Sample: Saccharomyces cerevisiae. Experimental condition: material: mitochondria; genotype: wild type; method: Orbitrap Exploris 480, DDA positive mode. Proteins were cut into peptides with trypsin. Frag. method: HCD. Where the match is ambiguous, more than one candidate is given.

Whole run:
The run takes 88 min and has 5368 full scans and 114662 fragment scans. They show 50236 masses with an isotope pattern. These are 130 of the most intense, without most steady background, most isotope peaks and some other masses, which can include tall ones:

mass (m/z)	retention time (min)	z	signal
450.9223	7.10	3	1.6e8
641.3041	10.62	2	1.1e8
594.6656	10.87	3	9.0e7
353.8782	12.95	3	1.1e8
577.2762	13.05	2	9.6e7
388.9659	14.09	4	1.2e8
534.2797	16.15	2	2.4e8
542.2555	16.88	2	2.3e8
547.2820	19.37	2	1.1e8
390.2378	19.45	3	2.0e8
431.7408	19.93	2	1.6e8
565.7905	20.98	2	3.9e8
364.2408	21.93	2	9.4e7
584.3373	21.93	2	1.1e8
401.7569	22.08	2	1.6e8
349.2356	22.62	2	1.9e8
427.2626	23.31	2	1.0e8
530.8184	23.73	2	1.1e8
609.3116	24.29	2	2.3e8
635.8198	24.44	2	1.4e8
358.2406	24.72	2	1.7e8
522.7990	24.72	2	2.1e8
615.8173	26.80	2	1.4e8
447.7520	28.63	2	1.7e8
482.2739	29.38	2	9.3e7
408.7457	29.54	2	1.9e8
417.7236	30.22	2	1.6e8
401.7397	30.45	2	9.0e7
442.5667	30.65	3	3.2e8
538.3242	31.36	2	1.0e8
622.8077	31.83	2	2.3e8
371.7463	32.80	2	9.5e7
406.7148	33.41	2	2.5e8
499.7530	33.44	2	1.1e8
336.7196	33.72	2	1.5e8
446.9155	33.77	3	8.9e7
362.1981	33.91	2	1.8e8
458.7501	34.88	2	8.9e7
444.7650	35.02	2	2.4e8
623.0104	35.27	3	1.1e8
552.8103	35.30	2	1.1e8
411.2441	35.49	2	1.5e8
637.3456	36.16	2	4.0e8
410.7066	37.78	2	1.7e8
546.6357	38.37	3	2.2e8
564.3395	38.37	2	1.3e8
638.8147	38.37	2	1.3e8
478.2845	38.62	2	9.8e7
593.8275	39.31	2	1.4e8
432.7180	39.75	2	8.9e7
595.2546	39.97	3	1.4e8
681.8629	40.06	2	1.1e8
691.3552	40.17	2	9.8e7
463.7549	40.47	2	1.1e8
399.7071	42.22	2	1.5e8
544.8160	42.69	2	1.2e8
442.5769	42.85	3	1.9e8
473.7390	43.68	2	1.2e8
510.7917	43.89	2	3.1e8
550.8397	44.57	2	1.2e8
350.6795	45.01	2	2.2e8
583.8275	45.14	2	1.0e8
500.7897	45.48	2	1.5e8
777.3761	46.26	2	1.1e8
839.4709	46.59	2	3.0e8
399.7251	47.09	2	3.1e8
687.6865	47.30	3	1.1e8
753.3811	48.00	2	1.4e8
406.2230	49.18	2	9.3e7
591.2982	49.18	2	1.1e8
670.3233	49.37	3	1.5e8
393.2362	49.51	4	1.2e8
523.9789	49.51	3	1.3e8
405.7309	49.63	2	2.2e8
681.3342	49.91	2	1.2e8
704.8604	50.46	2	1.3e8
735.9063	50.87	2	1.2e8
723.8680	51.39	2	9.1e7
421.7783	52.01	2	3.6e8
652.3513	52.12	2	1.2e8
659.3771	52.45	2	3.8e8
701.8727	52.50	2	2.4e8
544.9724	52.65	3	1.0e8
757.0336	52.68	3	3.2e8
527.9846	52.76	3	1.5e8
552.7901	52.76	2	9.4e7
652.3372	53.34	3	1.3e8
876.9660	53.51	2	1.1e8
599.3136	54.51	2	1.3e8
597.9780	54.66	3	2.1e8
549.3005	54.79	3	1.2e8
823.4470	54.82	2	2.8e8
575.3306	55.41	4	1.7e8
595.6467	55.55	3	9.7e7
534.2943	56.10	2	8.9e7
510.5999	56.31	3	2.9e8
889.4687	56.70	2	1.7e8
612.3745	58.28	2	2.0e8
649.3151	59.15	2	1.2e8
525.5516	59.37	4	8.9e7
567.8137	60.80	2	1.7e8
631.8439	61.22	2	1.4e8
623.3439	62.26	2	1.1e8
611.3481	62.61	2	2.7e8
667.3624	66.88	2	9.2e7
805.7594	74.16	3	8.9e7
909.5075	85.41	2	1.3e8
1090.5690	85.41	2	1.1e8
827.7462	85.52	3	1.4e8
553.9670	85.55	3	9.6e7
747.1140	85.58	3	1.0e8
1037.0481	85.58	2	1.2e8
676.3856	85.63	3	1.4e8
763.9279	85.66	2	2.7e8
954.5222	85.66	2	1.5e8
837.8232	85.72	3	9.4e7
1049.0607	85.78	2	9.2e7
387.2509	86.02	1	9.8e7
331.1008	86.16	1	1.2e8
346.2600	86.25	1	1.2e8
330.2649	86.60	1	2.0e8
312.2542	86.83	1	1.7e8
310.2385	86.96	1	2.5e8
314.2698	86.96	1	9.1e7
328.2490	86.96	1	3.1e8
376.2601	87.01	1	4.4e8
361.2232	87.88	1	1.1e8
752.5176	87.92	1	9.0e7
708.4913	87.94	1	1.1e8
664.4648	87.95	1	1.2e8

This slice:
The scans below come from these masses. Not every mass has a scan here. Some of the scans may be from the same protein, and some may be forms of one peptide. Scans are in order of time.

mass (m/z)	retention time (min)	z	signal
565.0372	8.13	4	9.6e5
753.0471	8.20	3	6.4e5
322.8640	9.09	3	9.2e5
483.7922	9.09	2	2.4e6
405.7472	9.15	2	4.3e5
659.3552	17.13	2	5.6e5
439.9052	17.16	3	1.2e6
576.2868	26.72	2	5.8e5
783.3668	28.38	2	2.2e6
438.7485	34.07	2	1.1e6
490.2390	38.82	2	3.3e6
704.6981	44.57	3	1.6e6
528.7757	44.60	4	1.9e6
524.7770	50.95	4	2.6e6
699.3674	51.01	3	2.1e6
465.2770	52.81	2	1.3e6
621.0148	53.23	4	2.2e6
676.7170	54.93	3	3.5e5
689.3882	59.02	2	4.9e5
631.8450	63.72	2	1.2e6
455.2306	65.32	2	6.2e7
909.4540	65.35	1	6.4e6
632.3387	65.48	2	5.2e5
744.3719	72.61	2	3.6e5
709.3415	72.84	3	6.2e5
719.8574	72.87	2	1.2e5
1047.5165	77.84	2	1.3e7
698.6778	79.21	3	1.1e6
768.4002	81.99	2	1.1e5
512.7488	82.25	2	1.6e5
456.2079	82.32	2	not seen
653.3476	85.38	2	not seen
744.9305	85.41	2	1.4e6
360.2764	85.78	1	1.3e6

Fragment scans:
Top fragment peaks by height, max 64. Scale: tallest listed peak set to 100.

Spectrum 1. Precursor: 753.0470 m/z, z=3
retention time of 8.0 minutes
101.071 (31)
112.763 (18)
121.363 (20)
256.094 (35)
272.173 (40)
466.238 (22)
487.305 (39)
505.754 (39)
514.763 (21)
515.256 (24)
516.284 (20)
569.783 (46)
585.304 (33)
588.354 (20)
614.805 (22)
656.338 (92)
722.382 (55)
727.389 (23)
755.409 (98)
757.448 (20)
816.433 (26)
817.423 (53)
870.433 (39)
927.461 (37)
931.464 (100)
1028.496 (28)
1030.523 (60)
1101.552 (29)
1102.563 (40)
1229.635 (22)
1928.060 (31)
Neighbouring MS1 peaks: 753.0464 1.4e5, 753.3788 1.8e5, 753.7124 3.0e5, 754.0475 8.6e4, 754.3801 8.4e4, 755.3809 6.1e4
Possible sequences: {"REPTTAVN[+0.9840]GTQAVDNNTSKPR": "99%"}
Protein: Cytochrome oxidase assembly protein SHY1 (SHY1, P53266)
Matched peaks: 272.173: y2 | 487.305: y4 | 588.354: y5 | 816.433: y7 | 931.464: y8 | 466.238: y8++ | 1030.523: y9 | 1101.552: y10 | 1229.635: y11 | 585.304: b5 | 656.338: b6 | 755.409: b7 | 870.433: b8 | 927.461: b9 | 1028.496: b10 | 514.763: b10++ | 505.754: b10-H2O++ | 569.783: b11-H2O++ | 101.071: Q immonium

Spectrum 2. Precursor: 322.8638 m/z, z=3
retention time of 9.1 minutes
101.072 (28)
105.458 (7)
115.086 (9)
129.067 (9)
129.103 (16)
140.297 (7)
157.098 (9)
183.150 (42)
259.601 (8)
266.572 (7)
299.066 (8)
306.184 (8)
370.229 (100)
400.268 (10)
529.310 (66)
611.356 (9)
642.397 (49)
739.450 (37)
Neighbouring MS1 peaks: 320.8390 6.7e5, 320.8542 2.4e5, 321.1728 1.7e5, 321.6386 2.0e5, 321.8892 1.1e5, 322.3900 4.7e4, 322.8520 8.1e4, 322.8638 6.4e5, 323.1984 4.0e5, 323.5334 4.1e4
Possible sequences: {"VGAPIERPK": "99%"}
Protein: Citrate synthase, mitochondrial (CIT1, P00890)
Matched peaks: 400.268: y3 | 529.310: y4 | 642.397: y5 | 739.450: y6 | 370.229: y6++ | 157.098: b2 | 129.103: a2 | 101.072: GA-CO internal | 129.067: GA internal

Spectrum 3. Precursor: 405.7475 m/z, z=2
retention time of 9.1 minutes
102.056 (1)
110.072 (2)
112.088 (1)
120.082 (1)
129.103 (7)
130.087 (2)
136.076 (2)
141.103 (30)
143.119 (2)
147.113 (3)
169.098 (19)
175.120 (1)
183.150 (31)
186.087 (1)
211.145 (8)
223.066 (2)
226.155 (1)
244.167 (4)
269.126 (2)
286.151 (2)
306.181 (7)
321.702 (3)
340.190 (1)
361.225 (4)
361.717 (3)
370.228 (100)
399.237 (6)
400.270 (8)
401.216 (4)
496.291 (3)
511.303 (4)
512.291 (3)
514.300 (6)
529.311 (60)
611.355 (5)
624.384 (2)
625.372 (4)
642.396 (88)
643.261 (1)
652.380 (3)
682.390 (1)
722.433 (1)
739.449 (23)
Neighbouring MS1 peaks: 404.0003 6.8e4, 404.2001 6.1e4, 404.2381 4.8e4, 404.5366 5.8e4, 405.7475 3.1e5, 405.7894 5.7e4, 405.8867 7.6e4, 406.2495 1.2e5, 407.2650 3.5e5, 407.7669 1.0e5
Relative to scan 2, the neutral mass is about 156.09 Da lighter. The peaks in common include scan 2's y3, y4, y5, y6 and y6++.
Possible sequences: {"APIERPK": "99%"}
Protein: Citrate synthase, mitochondrial (CIT1, P00890)
Matched peaks: 147.113: y1 | 244.167: y2 | 400.270: y3 | 529.311: y4 | 642.396: y5 | 321.702: y5++ | 739.449: y6 | 370.228: y6++ | 169.098: b2 | 129.103: y1-H2O | 130.087: y1-NH3 | 226.155: y2-H2O | 511.303: y4-H2O | 624.384: y5-H2O | 625.372: y5-NH3 | 361.225: y6-H2O++ | 361.717: y6-NH3++ | 141.103: a2 | 183.150: PI-CO internal | 211.145: PI internal | 286.151: ER internal | 340.190: PIE internal | 399.237: IER internal | 496.291: PIER internal | 102.056: E immonium | 112.088: R-NH3 immonium

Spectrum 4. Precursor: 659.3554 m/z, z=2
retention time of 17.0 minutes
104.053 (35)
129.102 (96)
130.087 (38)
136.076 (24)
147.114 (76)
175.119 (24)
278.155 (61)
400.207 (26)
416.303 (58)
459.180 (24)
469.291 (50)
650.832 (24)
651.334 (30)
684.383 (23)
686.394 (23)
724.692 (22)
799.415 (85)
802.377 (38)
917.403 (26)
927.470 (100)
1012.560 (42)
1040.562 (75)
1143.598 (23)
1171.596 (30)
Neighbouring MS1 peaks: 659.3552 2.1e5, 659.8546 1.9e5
Possible sequences: {"RGGVVSQDQLMK": "99%"}
Protein: Cytochrome oxidase assembly protein SHY1 (SHY1, P53266)
Matched peaks: 147.114: y1 | 278.155: y2 | 469.291: b5 | 684.383: b7 | 799.415: b8 | 400.207: b8++ | 927.470: b9 | 1040.562: b10 | 1171.596: b11 | 129.102: y1-H2O | 130.087: y1-NH3 | 1143.598: y11-H2O | 1012.560: a10 | 104.053: M immonium

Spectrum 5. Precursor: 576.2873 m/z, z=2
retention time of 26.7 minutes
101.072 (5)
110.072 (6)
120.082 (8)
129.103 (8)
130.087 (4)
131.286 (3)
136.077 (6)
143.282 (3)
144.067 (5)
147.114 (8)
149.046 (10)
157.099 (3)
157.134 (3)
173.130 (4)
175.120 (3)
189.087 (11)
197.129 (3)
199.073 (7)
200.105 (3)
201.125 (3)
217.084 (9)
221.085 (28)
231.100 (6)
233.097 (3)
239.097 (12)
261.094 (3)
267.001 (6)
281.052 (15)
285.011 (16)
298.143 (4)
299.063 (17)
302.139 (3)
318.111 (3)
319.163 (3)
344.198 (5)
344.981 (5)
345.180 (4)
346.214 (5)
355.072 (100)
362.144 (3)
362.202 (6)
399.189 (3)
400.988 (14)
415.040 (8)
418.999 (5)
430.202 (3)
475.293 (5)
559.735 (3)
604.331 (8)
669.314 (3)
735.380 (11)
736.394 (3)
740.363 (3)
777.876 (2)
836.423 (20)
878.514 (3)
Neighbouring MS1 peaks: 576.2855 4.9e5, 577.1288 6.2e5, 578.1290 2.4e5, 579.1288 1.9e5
Possible sequences: {"DTVTMEIQSK": "99%"}
Protein: Fumarate reductase 2 (OSM1, P21375)
Matched peaks: 147.114: y1 | 362.202: y3 | 475.293: y4 | 604.331: y5 | 735.380: y6 | 836.423: y7 | 217.084: b2 | 129.103: y1-H2O | 130.087: y1-NH3 | 344.198: y3-H2O | 345.180: y3-NH3 | 199.073: b2-H2O | 298.143: b3-H2O | 399.189: b4-H2O | 189.087: a2 | 362.144: TME internal | 101.072: Q immonium

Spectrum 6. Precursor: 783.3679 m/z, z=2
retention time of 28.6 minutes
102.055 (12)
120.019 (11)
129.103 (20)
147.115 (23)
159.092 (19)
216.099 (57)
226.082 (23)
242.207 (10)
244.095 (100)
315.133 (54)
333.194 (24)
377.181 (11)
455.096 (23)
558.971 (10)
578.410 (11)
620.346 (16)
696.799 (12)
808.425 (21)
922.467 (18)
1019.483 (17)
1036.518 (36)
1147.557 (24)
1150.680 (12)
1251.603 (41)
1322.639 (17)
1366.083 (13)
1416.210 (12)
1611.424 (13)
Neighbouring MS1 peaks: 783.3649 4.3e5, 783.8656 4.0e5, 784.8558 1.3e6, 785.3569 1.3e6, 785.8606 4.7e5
Possible sequences: {"NEASQNNSTSSLWK": "99%"}
Protein: Cytochrome oxidase assembly protein SHY1 (SHY1, P53266)
Matched peaks: 147.115: y1 | 333.194: y2 | 620.346: y5 | 808.425: y7 | 922.467: y8 | 1036.518: y9 | 1251.603: y11 | 1322.639: y12 | 244.095: b2 | 315.133: b3 | 129.103: y1-H2O | 1019.483: y9-NH3 | 1147.557: y10-NH3 | 226.082: b2-H2O | 216.099: a2 | 102.055: E immonium | 159.092: W immonium

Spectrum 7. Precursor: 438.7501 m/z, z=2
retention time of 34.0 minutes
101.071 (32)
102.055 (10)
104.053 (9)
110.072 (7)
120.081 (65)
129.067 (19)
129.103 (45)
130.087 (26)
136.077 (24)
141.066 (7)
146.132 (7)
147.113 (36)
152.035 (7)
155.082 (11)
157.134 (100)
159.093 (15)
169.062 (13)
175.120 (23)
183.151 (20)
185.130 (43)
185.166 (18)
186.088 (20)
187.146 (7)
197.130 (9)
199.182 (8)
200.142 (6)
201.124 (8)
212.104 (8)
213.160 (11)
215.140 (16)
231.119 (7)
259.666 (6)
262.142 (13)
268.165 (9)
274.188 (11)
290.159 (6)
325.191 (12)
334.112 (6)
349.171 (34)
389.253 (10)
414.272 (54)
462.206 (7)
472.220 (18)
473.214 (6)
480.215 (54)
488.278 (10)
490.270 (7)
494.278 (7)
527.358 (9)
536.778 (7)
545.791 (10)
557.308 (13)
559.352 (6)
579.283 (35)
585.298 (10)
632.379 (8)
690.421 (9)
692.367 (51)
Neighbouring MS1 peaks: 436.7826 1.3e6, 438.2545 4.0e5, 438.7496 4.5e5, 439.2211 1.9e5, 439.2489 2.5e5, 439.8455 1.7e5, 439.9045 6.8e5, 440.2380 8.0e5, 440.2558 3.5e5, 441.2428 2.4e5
Possible sequences: {"ALLVMSDK": "95%"}
Protein: Fumarate reductase 2 (OSM1, P21375)
Matched peaks: 147.113: y1 | 262.142: y2 | 349.171: y3 | 480.215: y4 | 579.283: y5 | 692.367: y6 | 185.130: b2 | 129.103: y1-H2O | 130.087: y1-NH3 | 462.206: y4-H2O | 157.134: a2 | 104.053: M immonium

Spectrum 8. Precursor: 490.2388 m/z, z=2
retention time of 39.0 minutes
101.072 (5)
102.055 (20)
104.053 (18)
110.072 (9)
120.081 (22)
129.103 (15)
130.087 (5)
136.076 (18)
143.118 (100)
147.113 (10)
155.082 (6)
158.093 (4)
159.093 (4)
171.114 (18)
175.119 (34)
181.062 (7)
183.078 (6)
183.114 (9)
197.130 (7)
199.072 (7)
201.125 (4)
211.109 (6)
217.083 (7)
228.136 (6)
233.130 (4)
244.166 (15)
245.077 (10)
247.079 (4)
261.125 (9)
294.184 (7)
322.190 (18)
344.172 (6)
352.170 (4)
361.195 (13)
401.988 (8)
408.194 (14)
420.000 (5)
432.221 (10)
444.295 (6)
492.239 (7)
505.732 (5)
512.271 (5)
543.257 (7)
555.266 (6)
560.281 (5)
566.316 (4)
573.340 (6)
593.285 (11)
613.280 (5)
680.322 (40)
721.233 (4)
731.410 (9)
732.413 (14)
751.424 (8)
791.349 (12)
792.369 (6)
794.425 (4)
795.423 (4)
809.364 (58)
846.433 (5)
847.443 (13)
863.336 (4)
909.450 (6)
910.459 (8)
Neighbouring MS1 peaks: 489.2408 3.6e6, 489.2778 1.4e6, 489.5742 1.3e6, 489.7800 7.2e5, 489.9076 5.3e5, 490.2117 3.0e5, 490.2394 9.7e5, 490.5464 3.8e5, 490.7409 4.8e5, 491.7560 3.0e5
Possible sequences: {"GIESTMWR": "99%"}
Protein: Mitochondrial 2-oxodicarboxylate carrier 2 (ODC2, Q99297)
Matched peaks: 175.119: y1 | 361.195: y2 | 492.239: y3 | 593.285: y4 | 680.322: y5 | 809.364: y6 | 171.114: b2 | 158.093: y1-NH3 | 344.172: y2-NH3 | 791.349: y6-H2O | 143.118: a2 | 199.072: ES-H2O internal | 217.083: ES internal | 102.055: E immonium | 104.053: M immonium | 159.093: W immonium

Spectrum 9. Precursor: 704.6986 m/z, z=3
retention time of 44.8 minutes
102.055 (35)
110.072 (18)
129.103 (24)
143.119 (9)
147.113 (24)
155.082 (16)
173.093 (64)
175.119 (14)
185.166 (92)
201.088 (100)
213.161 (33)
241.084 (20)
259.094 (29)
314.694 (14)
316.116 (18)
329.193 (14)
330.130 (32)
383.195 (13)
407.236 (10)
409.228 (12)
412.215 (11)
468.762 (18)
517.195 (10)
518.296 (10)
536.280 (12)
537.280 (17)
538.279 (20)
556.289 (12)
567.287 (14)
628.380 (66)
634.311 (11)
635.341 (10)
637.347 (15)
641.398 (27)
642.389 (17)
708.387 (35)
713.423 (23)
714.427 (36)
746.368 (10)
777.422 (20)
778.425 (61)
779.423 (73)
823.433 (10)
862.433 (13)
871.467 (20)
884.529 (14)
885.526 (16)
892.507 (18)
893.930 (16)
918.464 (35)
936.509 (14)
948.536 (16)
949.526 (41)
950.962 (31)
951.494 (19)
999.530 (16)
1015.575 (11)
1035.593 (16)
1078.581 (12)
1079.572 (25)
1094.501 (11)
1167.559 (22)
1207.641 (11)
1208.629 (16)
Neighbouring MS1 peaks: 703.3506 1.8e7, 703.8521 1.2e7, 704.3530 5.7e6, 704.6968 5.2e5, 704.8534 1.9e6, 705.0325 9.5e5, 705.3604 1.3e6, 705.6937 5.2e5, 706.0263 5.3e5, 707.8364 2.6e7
Possible sequences: {"VILTGHFLHNEEM[+15.9949]FVGPR": "90%"}
Protein: Cytochrome oxidase assembly protein SHY1 (SHY1, P53266)
Matched peaks: 175.119: y1 | 329.193: y3 | 1094.501: y9 | 746.368: y12++ | 893.930: y15++ | 213.161: b2 | 1167.559: y10-CH4SO | 185.166: a2 | 102.055: E immonium | 110.072: H immonium
Probable co-eluting peptide: AEEEGIAAVEM[+15.9949]LK, 2+, precursor 703.35. Ions: 147.113: y1 | 201.088: b2 | 330.130: b3 | 407.236: y3 | 536.280: y4 | 777.422: y7

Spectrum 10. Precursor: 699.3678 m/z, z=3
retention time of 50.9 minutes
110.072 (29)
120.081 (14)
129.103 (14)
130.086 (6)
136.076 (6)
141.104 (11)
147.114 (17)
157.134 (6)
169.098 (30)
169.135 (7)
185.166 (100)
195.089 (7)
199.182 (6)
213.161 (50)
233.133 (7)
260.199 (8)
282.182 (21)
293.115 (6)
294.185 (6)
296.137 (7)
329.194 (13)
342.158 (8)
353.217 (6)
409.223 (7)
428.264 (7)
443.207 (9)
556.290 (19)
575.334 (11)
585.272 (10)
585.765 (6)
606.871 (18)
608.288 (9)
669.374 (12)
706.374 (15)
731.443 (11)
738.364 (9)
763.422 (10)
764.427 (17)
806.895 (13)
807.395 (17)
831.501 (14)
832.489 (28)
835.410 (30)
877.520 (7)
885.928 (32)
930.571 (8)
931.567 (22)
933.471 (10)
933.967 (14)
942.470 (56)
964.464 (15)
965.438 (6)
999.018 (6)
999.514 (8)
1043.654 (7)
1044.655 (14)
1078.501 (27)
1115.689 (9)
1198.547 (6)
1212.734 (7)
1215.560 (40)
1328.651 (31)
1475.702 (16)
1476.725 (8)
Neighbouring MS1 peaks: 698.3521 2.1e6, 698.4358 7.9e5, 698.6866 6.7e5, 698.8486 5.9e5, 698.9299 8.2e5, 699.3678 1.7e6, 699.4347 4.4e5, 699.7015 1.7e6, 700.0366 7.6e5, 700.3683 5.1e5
Relative to scan 9, the neutral mass is about 15.99 Da lighter. Shared peaks include scan 9's b2 and y3. Moved by the same mass, divided by the ion's charge: scan 9's y9 to 1078.501, y12++ to 738.364, y15++ to 885.928.
Possible sequences: {"VILTGHFLHNEEMFVGPR": "99%"}
Protein: Cytochrome oxidase assembly protein SHY1 (SHY1, P53266)
Matched peaks: 329.194: y3 | 428.264: y4 | 575.334: y5 | 706.374: y6 | 835.410: y7 | 964.464: y8 | 1078.501: y9 | 1215.560: y10 | 608.288: y10++ | 1328.651: y11 | 1475.702: y12 | 738.364: y12++ | 806.895: y13++ | 885.928: y15++ | 942.470: y16++ | 999.018: y17++ | 213.161: b2 | 1198.547: y10-NH3 | 933.471: y16-H2O++ | 933.967: y16-NH3++ | 185.166: a2 | 195.089: GH internal | 296.137: TGH internal | 342.158: GHF internal | 409.223: LTGH internal | 443.207: TGHF internal | 110.072: H immonium | 120.081: F immonium | 807.395: y13++ iso1 | 999.514: y17++ iso1

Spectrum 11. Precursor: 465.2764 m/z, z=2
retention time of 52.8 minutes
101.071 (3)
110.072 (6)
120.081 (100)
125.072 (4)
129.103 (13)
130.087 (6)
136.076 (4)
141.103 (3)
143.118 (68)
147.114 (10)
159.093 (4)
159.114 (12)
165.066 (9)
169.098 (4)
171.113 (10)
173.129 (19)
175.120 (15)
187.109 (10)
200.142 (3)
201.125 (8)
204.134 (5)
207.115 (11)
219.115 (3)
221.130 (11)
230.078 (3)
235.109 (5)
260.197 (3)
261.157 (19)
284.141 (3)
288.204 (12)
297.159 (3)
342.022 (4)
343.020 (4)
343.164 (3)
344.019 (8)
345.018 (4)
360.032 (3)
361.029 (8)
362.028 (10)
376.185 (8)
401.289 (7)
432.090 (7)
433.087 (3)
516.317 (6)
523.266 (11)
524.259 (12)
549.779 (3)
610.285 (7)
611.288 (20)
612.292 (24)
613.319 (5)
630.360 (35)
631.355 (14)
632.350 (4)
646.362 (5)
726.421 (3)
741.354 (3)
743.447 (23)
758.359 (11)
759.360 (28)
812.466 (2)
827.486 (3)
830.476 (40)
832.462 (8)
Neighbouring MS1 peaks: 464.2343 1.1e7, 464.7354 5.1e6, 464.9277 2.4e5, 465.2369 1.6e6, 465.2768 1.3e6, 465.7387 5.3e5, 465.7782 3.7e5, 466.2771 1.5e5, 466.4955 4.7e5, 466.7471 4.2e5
Possible sequences: {"VSINDLIR": "99%"}
Protein: Fumarate reductase 2 (OSM1, P21375)
Matched peaks: 175.120: y1 | 288.204: y2 | 401.289: y3 | 516.317: y4 | 630.360: y5 | 743.447: y6 | 830.476: y7 | 187.109: b2 | 726.421: y6-NH3 | 812.466: y7-H2O | 169.098: b2-H2O | 159.114: a2 | 343.164: IND internal

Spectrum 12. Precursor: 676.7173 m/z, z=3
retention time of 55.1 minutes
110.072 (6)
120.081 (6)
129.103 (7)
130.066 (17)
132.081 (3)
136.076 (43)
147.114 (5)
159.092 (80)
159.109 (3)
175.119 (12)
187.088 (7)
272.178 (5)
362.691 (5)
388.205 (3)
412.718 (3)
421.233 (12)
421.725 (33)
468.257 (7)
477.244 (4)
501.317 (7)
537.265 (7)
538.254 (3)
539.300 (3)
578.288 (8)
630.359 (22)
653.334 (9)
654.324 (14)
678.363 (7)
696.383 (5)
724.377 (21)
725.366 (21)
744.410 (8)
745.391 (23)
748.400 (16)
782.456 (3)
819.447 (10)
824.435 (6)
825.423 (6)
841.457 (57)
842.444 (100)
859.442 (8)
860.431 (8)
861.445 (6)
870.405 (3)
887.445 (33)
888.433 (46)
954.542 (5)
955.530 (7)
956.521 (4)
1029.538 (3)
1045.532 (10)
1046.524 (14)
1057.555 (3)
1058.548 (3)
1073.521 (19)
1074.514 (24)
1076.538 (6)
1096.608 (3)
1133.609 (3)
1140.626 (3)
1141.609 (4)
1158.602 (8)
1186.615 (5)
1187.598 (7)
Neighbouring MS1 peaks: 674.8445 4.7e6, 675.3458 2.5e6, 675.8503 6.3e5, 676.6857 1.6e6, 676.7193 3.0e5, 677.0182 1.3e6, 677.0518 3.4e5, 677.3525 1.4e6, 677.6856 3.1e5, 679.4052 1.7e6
Possible sequences: {"MKQPVVVIGSGLAGLTTSNR": "75%"}
Protein: Fumarate reductase 2 (OSM1, P21375), if the peptide is right
Matched peaks: 175.119: y1 | 477.244: y4 | 578.288: y5 | 748.400: y7 | 819.447: y8 | 1133.609: y12 | 388.205: b3 | 782.456: b7 | 1096.608: b11 | 1058.548: y11-H2O

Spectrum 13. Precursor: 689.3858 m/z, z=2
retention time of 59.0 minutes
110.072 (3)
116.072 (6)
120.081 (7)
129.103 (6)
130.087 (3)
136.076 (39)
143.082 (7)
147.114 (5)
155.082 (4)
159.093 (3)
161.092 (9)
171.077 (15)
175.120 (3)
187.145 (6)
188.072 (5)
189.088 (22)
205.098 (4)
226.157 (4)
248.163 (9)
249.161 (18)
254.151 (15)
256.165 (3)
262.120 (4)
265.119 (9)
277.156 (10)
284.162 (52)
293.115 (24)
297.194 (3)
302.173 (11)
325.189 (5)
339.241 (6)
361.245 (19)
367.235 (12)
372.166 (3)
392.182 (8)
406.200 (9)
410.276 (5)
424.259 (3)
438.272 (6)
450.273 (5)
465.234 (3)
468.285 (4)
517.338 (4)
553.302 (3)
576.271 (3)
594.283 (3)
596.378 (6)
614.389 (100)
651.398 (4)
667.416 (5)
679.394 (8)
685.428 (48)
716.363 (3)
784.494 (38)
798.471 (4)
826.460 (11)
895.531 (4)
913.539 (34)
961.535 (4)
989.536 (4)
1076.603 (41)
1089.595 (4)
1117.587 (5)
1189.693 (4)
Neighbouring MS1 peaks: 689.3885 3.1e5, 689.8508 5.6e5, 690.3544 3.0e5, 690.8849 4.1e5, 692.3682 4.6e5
Possible sequences: {"STIYEVAPGVLTK": "99%"}
Protein: Citrate synthase, mitochondrial (CIT1, P00890)
Matched peaks: 147.114: y1 | 248.163: y2 | 361.245: y3 | 517.338: y5 | 614.389: y6 | 685.428: y7 | 784.494: y8 | 913.539: y9 | 1076.603: y10 | 1189.693: y11 | 189.088: b2 | 302.173: b3 | 465.234: b4 | 594.283: b5 | 129.103: y1-H2O | 130.087: y1-NH3 | 596.378: y6-H2O | 667.416: y7-H2O | 895.531: y9-H2O | 171.077: b2-H2O | 284.162: b3-H2O | 576.271: b5-H2O | 161.092: a2 | 155.082: PG internal | 249.161: IY-CO internal | 254.151: PGV internal | 265.119: YE-CO internal | 277.156: IY internal | 293.115: YE internal | 325.189: VAPG internal | 367.235: PGVL internal | 392.182: YEV internal | 406.200: IYE internal | 468.285: PGVLT internal | 136.076: Y immonium

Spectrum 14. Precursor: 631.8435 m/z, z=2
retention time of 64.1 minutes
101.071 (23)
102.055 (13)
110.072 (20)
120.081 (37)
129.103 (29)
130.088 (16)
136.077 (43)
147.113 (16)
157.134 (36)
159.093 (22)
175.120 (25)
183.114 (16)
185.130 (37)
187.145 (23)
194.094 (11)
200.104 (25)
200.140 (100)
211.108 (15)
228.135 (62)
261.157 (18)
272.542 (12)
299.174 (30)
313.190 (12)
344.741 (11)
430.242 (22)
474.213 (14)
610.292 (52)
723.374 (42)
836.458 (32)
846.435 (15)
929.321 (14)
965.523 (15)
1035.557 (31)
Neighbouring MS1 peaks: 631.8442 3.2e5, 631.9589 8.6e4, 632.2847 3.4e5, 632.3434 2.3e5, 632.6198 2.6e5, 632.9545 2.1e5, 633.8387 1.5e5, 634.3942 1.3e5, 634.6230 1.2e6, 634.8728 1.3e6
Possible sequences: {"NLAQLLGYENK": "99%"}
Protein: Citrate synthase, mitochondrial (CIT1, P00890)
Matched peaks: 147.113: y1 | 261.157: y2 | 610.292: y5 | 723.374: y6 | 836.458: y7 | 1035.557: y9 | 228.135: b2 | 299.174: b3 | 129.103: y1-H2O | 130.088: y1-NH3 | 211.108: b2-NH3 | 200.140: a2 | 157.134: LA-CO internal | 185.130: LA internal | 200.104: AQ internal | 313.190: LAQ internal | 101.071: Q immonium | 102.055: E immonium | 136.077: Y immonium

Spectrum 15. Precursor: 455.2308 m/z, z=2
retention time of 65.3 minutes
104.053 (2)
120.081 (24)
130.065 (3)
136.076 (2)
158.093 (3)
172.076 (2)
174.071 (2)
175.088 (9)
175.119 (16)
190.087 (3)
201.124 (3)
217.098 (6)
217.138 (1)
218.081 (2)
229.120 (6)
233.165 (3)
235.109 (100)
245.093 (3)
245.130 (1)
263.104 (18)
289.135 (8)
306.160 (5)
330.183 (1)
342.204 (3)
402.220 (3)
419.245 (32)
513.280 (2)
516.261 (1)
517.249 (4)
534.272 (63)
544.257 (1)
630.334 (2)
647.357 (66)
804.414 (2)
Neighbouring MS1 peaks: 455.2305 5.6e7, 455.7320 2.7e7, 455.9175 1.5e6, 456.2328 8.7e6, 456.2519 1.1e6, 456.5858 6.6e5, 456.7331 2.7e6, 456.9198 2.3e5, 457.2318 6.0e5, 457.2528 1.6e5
Possible sequences: {"DFIDLMR": "99%"}
Protein: Citrate synthase, mitochondrial (CIT1, P00890)
Matched peaks: 175.119: y1 | 306.160: y2 | 419.245: y3 | 534.272: y4 | 647.357: y5 | 263.104: b2 | 158.093: y1-NH3 | 289.135: y2-NH3 | 402.220: y3-NH3 | 516.261: y4-H2O | 517.249: y4-NH3 | 630.334: y5-NH3 | 245.093: b2-H2O | 235.109: a2 | 201.124: ID-CO internal | 229.120: ID internal | 342.204: IDL internal | 104.053: M immonium | 120.081: F immonium

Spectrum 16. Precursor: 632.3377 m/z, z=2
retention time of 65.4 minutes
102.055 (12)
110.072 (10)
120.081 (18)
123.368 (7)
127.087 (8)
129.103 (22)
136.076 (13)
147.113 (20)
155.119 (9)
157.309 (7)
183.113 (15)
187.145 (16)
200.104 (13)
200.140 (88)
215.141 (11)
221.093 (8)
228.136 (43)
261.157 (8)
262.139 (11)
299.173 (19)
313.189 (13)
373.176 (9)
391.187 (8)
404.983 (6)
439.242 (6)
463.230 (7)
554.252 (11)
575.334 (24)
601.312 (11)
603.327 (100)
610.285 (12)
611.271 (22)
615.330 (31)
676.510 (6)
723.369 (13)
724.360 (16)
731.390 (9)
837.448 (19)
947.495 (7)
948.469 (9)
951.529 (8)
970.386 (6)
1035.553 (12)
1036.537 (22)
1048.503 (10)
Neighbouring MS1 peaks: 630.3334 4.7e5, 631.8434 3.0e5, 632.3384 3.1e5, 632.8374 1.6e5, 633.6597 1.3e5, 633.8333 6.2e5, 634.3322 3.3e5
Against scan 14, this peptide measures about 0.99 Da heavier. Shared peaks include that scan's b2, b3 and y1. Moved by the same mass: that scan's y2 to 262.139, y5 to 611.271, y6 to 724.360, y7 to 837.448, y9 to 1036.537.
Possible sequences: {"NLAQLLGYEN[+0.9840]K": "95%"}
Protein: Citrate synthase, mitochondrial (CIT1, P00890)
Matched peaks: 147.113: y1 | 262.139: y2 | 391.187: y3 | 554.252: y4 | 611.271: y5 | 724.360: y6 | 837.448: y7 | 1036.537: y9 | 228.136: b2 | 299.173: b3 | 129.103: y1-H2O | 373.176: y3-H2O | 947.495: y8-H2O | 948.469: y8-NH3 | 200.140: a2 | 200.104: AQ internal | 221.093: GY internal | 313.189: LAQ internal | 102.055: E immonium | 136.076: Y immonium

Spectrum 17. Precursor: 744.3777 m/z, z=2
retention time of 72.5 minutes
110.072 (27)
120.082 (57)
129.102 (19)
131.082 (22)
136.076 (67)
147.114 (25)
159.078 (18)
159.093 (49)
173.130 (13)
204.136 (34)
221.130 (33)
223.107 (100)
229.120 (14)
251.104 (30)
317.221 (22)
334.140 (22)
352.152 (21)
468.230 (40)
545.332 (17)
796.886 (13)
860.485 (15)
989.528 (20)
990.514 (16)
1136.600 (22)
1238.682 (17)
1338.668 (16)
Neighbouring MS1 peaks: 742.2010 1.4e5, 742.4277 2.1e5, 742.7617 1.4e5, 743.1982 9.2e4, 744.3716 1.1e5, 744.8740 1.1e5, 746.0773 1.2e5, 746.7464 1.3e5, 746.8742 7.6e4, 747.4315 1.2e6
Possible sequences: {"SYTFEDSLDLLGK": "90%"}
Protein: Citrate synthase, mitochondrial (CIT1, P00890) (or a close relative)
Matched peaks: 147.114: y1 | 204.136: y2 | 317.221: y3 | 545.332: y5 | 860.485: y8 | 989.528: y9 | 1136.600: y10 | 251.104: b2 | 352.152: b3 | 129.102: y1-H2O | 334.140: b3-H2O | 223.107: a2 | 229.120: LD internal | 120.082: F immonium | 136.076: Y immonium

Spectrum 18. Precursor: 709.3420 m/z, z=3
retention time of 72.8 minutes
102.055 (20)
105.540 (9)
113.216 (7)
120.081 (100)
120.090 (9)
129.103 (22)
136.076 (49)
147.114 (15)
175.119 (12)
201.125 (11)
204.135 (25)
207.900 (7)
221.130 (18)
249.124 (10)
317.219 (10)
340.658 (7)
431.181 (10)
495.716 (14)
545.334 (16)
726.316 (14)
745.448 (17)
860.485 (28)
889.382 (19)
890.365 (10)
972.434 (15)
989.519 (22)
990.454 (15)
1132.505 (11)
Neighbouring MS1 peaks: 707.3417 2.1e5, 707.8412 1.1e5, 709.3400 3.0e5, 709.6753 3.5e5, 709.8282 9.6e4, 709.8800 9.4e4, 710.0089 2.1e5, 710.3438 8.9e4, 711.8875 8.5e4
Compared with scan 17, this peptide measures about 638.26 Da heavier. The peaks in common include that scan's y1, y2, y3, y5, y8 and y9. Moved by the same mass: scan 17's b2 to 889.382 (b6 here).
Possible sequences: {"KEYW[+31.9898]SYTFEDSLDLLGK": "85%"}
Protein: Citrate synthase, mitochondrial (CIT1, P00890)
Matched peaks: 147.114: y1 | 204.135: y2 | 317.219: y3 | 545.334: y5 | 745.448: y7 | 860.485: y8 | 989.519: y9 | 726.316: b5 | 889.382: b6 | 495.716: b7++ | 990.454: b16++ | 129.103: y1-H2O | 201.125: SL internal | 221.130: TF-CO internal | 249.124: TF internal | 431.181: DSLD internal | 102.055: E immonium | 120.081: F immonium | 136.076: Y immonium

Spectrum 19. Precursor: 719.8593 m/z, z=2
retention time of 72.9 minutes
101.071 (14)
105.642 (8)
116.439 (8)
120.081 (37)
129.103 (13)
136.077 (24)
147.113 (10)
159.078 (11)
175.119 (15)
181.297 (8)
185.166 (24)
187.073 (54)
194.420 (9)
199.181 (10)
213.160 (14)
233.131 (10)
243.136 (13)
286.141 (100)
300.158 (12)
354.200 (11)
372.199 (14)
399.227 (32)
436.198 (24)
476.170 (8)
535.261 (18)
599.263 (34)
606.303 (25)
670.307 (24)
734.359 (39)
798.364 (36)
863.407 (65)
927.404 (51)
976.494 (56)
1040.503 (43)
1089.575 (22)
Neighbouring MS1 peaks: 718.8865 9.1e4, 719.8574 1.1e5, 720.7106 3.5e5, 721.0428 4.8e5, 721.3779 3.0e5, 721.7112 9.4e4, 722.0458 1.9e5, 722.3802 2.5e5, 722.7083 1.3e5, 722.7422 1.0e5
Possible sequences: {"GEVLLEQAYGGM[+15.9949]R": "99%"}
Protein: Citrate synthase, mitochondrial (CIT1, P00890)
Matched peaks: 175.119: y1 | 436.198: y4 | 599.263: y5 | 670.307: y6 | 798.364: y7 | 927.404: y8 | 1040.503: y9 | 187.073: b2 | 286.141: b3 | 399.227: b4 | 372.199: y4-CH4SO | 535.261: y5-CH4SO | 606.303: y6-CH4SO | 734.359: y7-CH4SO | 863.407: y8-CH4SO | 976.494: y9-CH4SO | 1089.575: y10-CH4SO | 159.078: a2 | 185.166: VL-CO internal | 213.160: VL internal | 243.136: LE internal | 101.071: Q immonium | 136.077: Y immonium

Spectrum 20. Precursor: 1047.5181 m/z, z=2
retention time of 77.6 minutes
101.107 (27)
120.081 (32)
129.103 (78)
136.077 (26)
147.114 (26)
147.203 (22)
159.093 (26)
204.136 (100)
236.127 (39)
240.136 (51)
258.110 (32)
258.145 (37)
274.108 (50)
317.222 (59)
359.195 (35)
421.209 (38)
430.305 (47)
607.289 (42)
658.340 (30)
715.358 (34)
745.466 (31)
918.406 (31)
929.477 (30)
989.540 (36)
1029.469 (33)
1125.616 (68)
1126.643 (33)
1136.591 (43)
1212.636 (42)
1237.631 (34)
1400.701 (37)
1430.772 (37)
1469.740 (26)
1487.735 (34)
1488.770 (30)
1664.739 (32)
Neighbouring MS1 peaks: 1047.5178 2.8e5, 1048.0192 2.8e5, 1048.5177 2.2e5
Compared with scan 18, the neutral mass is about 31.98 Da lighter. Recurring here: scan 18's y1, y2 and y3.
Possible sequences: {"KEYWSYTFEDSLDLLGK": "90%"}
Protein: Citrate synthase, mitochondrial (CIT1, P00890)
Matched peaks: 147.114: y1 | 204.136: y2 | 317.222: y3 | 430.305: y4 | 1136.591: y10 | 1237.631: y11 | 1400.701: y12 | 1487.735: y13 | 258.145: b2 | 421.209: b3 | 607.289: b4 | 1664.739: b13 | 129.103: y1-H2O | 1469.740: y13-H2O | 240.136: b2-H2O | 101.107: a1 | 120.081: F immonium | 136.077: Y immonium | 159.093: W immonium

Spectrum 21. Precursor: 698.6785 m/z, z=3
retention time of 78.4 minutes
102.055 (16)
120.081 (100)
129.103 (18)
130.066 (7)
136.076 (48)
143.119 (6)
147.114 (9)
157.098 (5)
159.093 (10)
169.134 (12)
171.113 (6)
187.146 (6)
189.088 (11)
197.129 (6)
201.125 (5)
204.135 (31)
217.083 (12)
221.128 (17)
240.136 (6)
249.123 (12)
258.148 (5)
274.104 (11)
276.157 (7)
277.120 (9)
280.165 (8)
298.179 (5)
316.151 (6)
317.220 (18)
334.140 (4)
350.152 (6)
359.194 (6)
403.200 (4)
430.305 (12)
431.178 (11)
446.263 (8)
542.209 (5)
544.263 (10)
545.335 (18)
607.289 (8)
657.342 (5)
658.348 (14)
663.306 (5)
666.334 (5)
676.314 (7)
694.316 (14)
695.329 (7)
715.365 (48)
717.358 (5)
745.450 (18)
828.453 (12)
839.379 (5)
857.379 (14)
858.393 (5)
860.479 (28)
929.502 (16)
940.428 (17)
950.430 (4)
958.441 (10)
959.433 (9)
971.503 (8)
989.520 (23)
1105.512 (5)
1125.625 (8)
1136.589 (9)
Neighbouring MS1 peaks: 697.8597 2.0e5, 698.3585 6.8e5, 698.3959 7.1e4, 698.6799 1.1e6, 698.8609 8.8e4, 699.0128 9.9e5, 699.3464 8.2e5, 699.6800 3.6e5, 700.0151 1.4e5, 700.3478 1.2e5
The same neutral mass as scan 20, at another charge. Shared peaks include scan 20's b2, b4, y1, y2, y3, y4 and y10.
Possible sequences: {"KEYWSYTFEDSLDLLGK": "99%"}
Protein: Citrate synthase, mitochondrial (CIT1, P00890)
Matched peaks: 147.114: y1 | 204.135: y2 | 317.220: y3 | 430.305: y4 | 545.335: y5 | 745.450: y7 | 860.479: y8 | 989.520: y9 | 1136.589: y10 | 258.148: b2 | 607.289: b4 | 694.316: b5 | 857.379: b6 | 958.441: b7 | 1105.512: b8 | 129.103: y1-H2O | 971.503: y9-H2O | 240.136: b2-H2O | 403.200: b3-H2O | 676.314: b5-H2O | 839.379: b6-H2O | 940.428: b7-H2O | 666.334: a5 | 143.119: LG-CO internal | 171.113: LG internal | 201.125: SL internal | 221.128: TF-CO internal | 249.123: TF internal | 277.120: FE internal | 316.151: DSL internal | 350.152: YW internal | 431.178: DSLD internal | 102.055: E immonium | 120.081: F immonium | 136.076: Y immonium | 159.093: W immonium

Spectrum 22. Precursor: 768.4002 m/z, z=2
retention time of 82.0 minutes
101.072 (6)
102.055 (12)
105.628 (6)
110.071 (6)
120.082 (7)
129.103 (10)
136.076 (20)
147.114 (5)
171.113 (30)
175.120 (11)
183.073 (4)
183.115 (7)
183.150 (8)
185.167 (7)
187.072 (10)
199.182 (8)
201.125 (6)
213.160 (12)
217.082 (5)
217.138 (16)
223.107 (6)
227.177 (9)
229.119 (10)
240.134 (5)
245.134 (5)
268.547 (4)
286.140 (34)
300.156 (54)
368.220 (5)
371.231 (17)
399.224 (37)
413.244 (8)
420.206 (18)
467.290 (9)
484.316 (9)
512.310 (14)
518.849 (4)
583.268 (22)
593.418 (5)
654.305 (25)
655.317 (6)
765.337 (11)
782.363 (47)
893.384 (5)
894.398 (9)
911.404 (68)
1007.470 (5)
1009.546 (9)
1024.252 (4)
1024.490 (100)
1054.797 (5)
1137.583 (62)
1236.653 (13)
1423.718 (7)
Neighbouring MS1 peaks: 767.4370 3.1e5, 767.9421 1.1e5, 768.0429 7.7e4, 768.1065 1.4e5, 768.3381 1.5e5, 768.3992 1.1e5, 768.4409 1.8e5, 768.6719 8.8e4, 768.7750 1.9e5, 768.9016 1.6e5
Compared with scan 19, this peptide measures about 97.08 Da heavier. The peaks in common include scan 19's y1. Moved by the same mass: that scan's y8 to 1024.490 (y9 here), y9 to 1137.583 (y10 here).
Possible sequences: {"IGEVLLEQAYGGMR": "99%"}
Protein: Citrate synthase, mitochondrial (CIT1, P00890)
Matched peaks: 175.120: y1 | 420.206: y4 | 583.268: y5 | 654.305: y6 | 782.363: y7 | 911.404: y8 | 1024.490: y9 | 1137.583: y10 | 1236.653: y11 | 171.113: b2 | 300.156: b3 | 399.224: b4 | 512.310: b5 | 765.337: y7-NH3 | 1007.470: y9-NH3 | 371.231: a4 | 484.316: a5 | 185.167: VL-CO internal | 187.072: GE internal | 199.182: LL-CO internal | 201.125: EV-CO internal | 213.160: VL internal | 227.177: LL internal | 229.119: EV internal | 286.140: GEV internal | 101.072: Q immonium | 102.055: E immonium | 136.076: Y immonium

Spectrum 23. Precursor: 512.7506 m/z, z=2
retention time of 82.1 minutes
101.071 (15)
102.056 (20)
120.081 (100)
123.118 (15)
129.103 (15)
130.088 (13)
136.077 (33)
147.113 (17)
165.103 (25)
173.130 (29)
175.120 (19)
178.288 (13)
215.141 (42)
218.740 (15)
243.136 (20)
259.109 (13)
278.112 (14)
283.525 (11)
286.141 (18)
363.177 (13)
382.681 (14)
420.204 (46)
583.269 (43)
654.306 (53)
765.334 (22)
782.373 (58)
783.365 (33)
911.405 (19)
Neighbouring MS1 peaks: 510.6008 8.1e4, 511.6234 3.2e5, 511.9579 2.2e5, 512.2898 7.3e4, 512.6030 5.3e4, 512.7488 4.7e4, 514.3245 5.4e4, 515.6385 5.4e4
Relative to scan 22, the neutral mass is about 511.30 Da lighter. The peaks in common include that scan's y1, y4, y5, y6, y7 and y8.
Possible sequences: {"LEQAYGGMR": "99%"}
Protein: Citrate synthase, mitochondrial (CIT1, P00890)
Matched peaks: 175.120: y1 | 363.177: y3 | 420.204: y4 | 583.269: y5 | 654.306: y6 | 782.373: y7 | 911.405: y8 | 243.136: b2 | 765.334: y7-NH3 | 215.141: a2 | 101.071: Q immonium | 102.056: E immonium | 136.077: Y immonium

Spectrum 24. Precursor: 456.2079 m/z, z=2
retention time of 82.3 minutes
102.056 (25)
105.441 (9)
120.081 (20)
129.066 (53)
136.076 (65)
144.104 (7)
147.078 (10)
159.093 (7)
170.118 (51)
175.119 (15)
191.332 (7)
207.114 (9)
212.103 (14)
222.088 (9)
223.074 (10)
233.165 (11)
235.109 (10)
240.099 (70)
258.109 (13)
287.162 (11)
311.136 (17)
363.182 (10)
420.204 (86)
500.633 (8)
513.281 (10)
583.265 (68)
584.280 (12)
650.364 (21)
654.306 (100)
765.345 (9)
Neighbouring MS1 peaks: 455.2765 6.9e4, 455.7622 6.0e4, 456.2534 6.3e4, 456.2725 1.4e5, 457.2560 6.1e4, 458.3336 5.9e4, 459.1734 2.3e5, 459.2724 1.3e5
Compared with scan 23, this peptide measures about 113.09 Da lighter. Shared peaks include scan 23's y1, y3, y4, y5 and y6.
Possible sequences: {"EQAYGGMR": "99%"}
Protein: Citrate synthase, mitochondrial (CIT1, P00890)
Matched peaks: 175.119: y1 | 363.182: y3 | 420.204: y4 | 583.265: y5 | 654.306: y6 | 258.109: b2 | 765.345: y7-NH3 | 240.099: b2-H2O | 311.136: b3-H2O | 102.056: a1 | 207.114: AY-CO internal | 235.109: AY internal | 136.076: Y immonium

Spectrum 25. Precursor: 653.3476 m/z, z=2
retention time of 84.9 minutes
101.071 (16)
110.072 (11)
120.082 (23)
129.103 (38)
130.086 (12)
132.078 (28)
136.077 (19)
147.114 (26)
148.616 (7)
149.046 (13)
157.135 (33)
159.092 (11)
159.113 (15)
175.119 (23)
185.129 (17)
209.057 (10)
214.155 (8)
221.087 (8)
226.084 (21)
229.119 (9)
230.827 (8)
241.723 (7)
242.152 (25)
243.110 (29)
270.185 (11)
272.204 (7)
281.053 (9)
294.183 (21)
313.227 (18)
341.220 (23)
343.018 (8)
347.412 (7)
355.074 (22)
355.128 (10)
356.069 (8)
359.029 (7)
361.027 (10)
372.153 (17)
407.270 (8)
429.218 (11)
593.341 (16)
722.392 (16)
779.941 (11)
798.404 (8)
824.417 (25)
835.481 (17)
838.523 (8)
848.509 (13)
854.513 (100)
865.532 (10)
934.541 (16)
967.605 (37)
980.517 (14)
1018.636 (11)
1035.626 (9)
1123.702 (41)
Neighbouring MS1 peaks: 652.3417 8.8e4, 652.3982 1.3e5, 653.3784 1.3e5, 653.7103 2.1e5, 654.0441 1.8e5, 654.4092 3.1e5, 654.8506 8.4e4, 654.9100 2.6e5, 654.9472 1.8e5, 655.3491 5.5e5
Possible sequences: {"NQEVLEWLFK": "99%"}
Protein: Citrate synthase, mitochondrial (CIT1, P00890)
Matched peaks: 147.114: y1 | 294.183: y2 | 407.270: y3 | 593.341: y4 | 722.392: y5 | 835.481: y6 | 934.541: y7 | 243.110: b2 | 372.153: b3 | 129.103: y1-H2O | 130.086: y1-NH3 | 226.084: b2-NH3 | 355.128: b3-NH3 | 429.218: LEW internal | 101.071: Q immonium | 120.082: F immonium | 159.092: W immonium

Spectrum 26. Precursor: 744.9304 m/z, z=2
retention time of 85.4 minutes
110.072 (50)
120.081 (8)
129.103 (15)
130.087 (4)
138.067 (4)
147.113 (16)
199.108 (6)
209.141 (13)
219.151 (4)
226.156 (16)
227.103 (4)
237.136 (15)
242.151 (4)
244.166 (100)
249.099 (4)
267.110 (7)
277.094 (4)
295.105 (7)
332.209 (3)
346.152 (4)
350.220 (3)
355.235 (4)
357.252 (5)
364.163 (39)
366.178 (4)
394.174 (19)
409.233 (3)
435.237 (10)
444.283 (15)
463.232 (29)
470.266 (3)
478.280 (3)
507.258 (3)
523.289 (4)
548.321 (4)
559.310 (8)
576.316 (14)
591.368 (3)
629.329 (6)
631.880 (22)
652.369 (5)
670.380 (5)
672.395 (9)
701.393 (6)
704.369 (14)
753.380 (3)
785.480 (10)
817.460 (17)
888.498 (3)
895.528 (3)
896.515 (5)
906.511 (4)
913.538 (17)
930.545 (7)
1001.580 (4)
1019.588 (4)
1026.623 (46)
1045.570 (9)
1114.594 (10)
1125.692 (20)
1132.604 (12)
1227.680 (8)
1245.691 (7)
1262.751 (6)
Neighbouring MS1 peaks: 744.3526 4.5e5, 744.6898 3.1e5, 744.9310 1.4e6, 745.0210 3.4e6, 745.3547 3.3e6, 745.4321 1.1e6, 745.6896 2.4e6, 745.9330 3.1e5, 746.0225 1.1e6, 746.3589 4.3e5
Possible sequences: {"PEHVIQLLDSLPK": "99%"}
Protein: Citrate synthase, mitochondrial (CIT1, P00890)
Matched peaks: 147.113: y1 | 244.166: y2 | 357.252: y3 | 444.283: y4 | 559.310: y5 | 672.395: y6 | 785.480: y7 | 913.538: y8 | 1026.623: y9 | 1125.692: y10 | 1262.751: y11 | 631.880: y11++ | 227.103: b2 | 364.163: b3 | 463.232: b4 | 576.316: b5 | 704.369: b6 | 817.460: b7 | 409.233: b7++ | 930.545: b8 | 1045.570: b9 | 523.289: b9++ | 1132.604: b10 | 1245.691: b11 | 129.103: y1-H2O | 130.087: y1-NH3 | 226.156: y2-H2O | 895.528: y8-H2O | 896.515: y8-NH3 | 346.152: b3-H2O | 1114.594: b10-H2O | 1227.680: b11-H2O | 199.108: a2 | 435.237: a4 | 548.321: a5 | 209.141: HV-CO internal | 237.136: HV internal | 242.151: IQ internal | 249.099: EH-H2O internal | 267.110: EH internal | 350.220: HVI internal | 355.235: IQL internal | 366.178: EHV internal | 470.266: QLLD internal | 478.280: HVIQ internal | 110.072: H immonium

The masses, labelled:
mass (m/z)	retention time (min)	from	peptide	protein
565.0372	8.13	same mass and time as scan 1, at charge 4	REPTTAVN[+0.9840]GTQAVDNNTSKPR	SHY1
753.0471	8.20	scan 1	REPTTAVN[+0.9840]GTQAVDNNTSKPR	SHY1
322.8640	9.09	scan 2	VGAPIERPK	CIT1
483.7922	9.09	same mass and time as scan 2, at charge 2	VGAPIERPK	CIT1
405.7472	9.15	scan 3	APIERPK	CIT1
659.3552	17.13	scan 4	RGGVVSQDQLMK	SHY1
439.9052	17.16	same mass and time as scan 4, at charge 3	RGGVVSQDQLMK	SHY1
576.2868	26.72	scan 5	DTVTMEIQSK	OSM1
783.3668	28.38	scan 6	NEASQNNSTSSLWK	SHY1
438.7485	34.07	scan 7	ALLVMSDK	OSM1
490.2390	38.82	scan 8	GIESTMWR	ODC2
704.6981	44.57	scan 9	VILTGHFLHNEEM[+15.9949]FVGPR	SHY1
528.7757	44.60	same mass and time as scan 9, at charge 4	VILTGHFLHNEEM[+15.9949]FVGPR	SHY1
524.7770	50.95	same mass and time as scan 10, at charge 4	VILTGHFLHNEEMFVGPR	SHY1
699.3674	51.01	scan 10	VILTGHFLHNEEMFVGPR	SHY1
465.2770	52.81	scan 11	VSINDLIR	OSM1
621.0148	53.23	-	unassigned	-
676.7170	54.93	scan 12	MKQPVVVIGSGLAGLTTSNR (uncertain)	OSM1, if the peptide is right
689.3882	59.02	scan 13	STIYEVAPGVLTK	CIT1
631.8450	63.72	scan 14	NLAQLLGYENK	CIT1
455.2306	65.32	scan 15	DFIDLMR	CIT1
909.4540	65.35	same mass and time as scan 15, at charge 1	DFIDLMR	CIT1
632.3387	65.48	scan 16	NLAQLLGYEN[+0.9840]K	CIT1
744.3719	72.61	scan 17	SYTFEDSLDLLGK	CIT1 (or a close relative)
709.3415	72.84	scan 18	KEYW[+31.9898]SYTFEDSLDLLGK	CIT1
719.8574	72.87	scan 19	GEVLLEQAYGGM[+15.9949]R	CIT1
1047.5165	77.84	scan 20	KEYWSYTFEDSLDLLGK	CIT1
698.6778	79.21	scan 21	KEYWSYTFEDSLDLLGK	CIT1
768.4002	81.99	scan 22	IGEVLLEQAYGGMR	CIT1
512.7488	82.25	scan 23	LEQAYGGMR	CIT1
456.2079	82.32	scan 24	EQAYGGMR	CIT1
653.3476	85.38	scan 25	NQEVLEWLFK	CIT1
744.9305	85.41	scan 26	PEHVIQLLDSLPK	CIT1
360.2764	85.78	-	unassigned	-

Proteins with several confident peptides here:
- Scans 1, 4, 6, 9 and 10: 4 peptides of Cytochrome oxidase assembly protein SHY1 (SHY1, P53266). These scans cover residues 133-150, 267-280, 284-304 and 368-379 of its 389 residues.
- Scans 2, 3, 13, 14, 15, 16, 17, 18, 19, 20, 21, 22, 23, 24, 25 and 26: 13 peptides of Citrate synthase, mitochondrial (CIT1, P00890). These scans cover residues 72-85, 160-172, 204-220, 250-267, 316-325, 389-401 and 453-461 of its 479 residues. 1 of the peptides could also come from a close relative.
- Scans 5, 7 and 11: 3 peptides of Fumarate reductase 2 (OSM1, P21375). These scans cover residues 327-336, 344-351 and 372-379 of its 501 residues. Scan 12 may belong here too.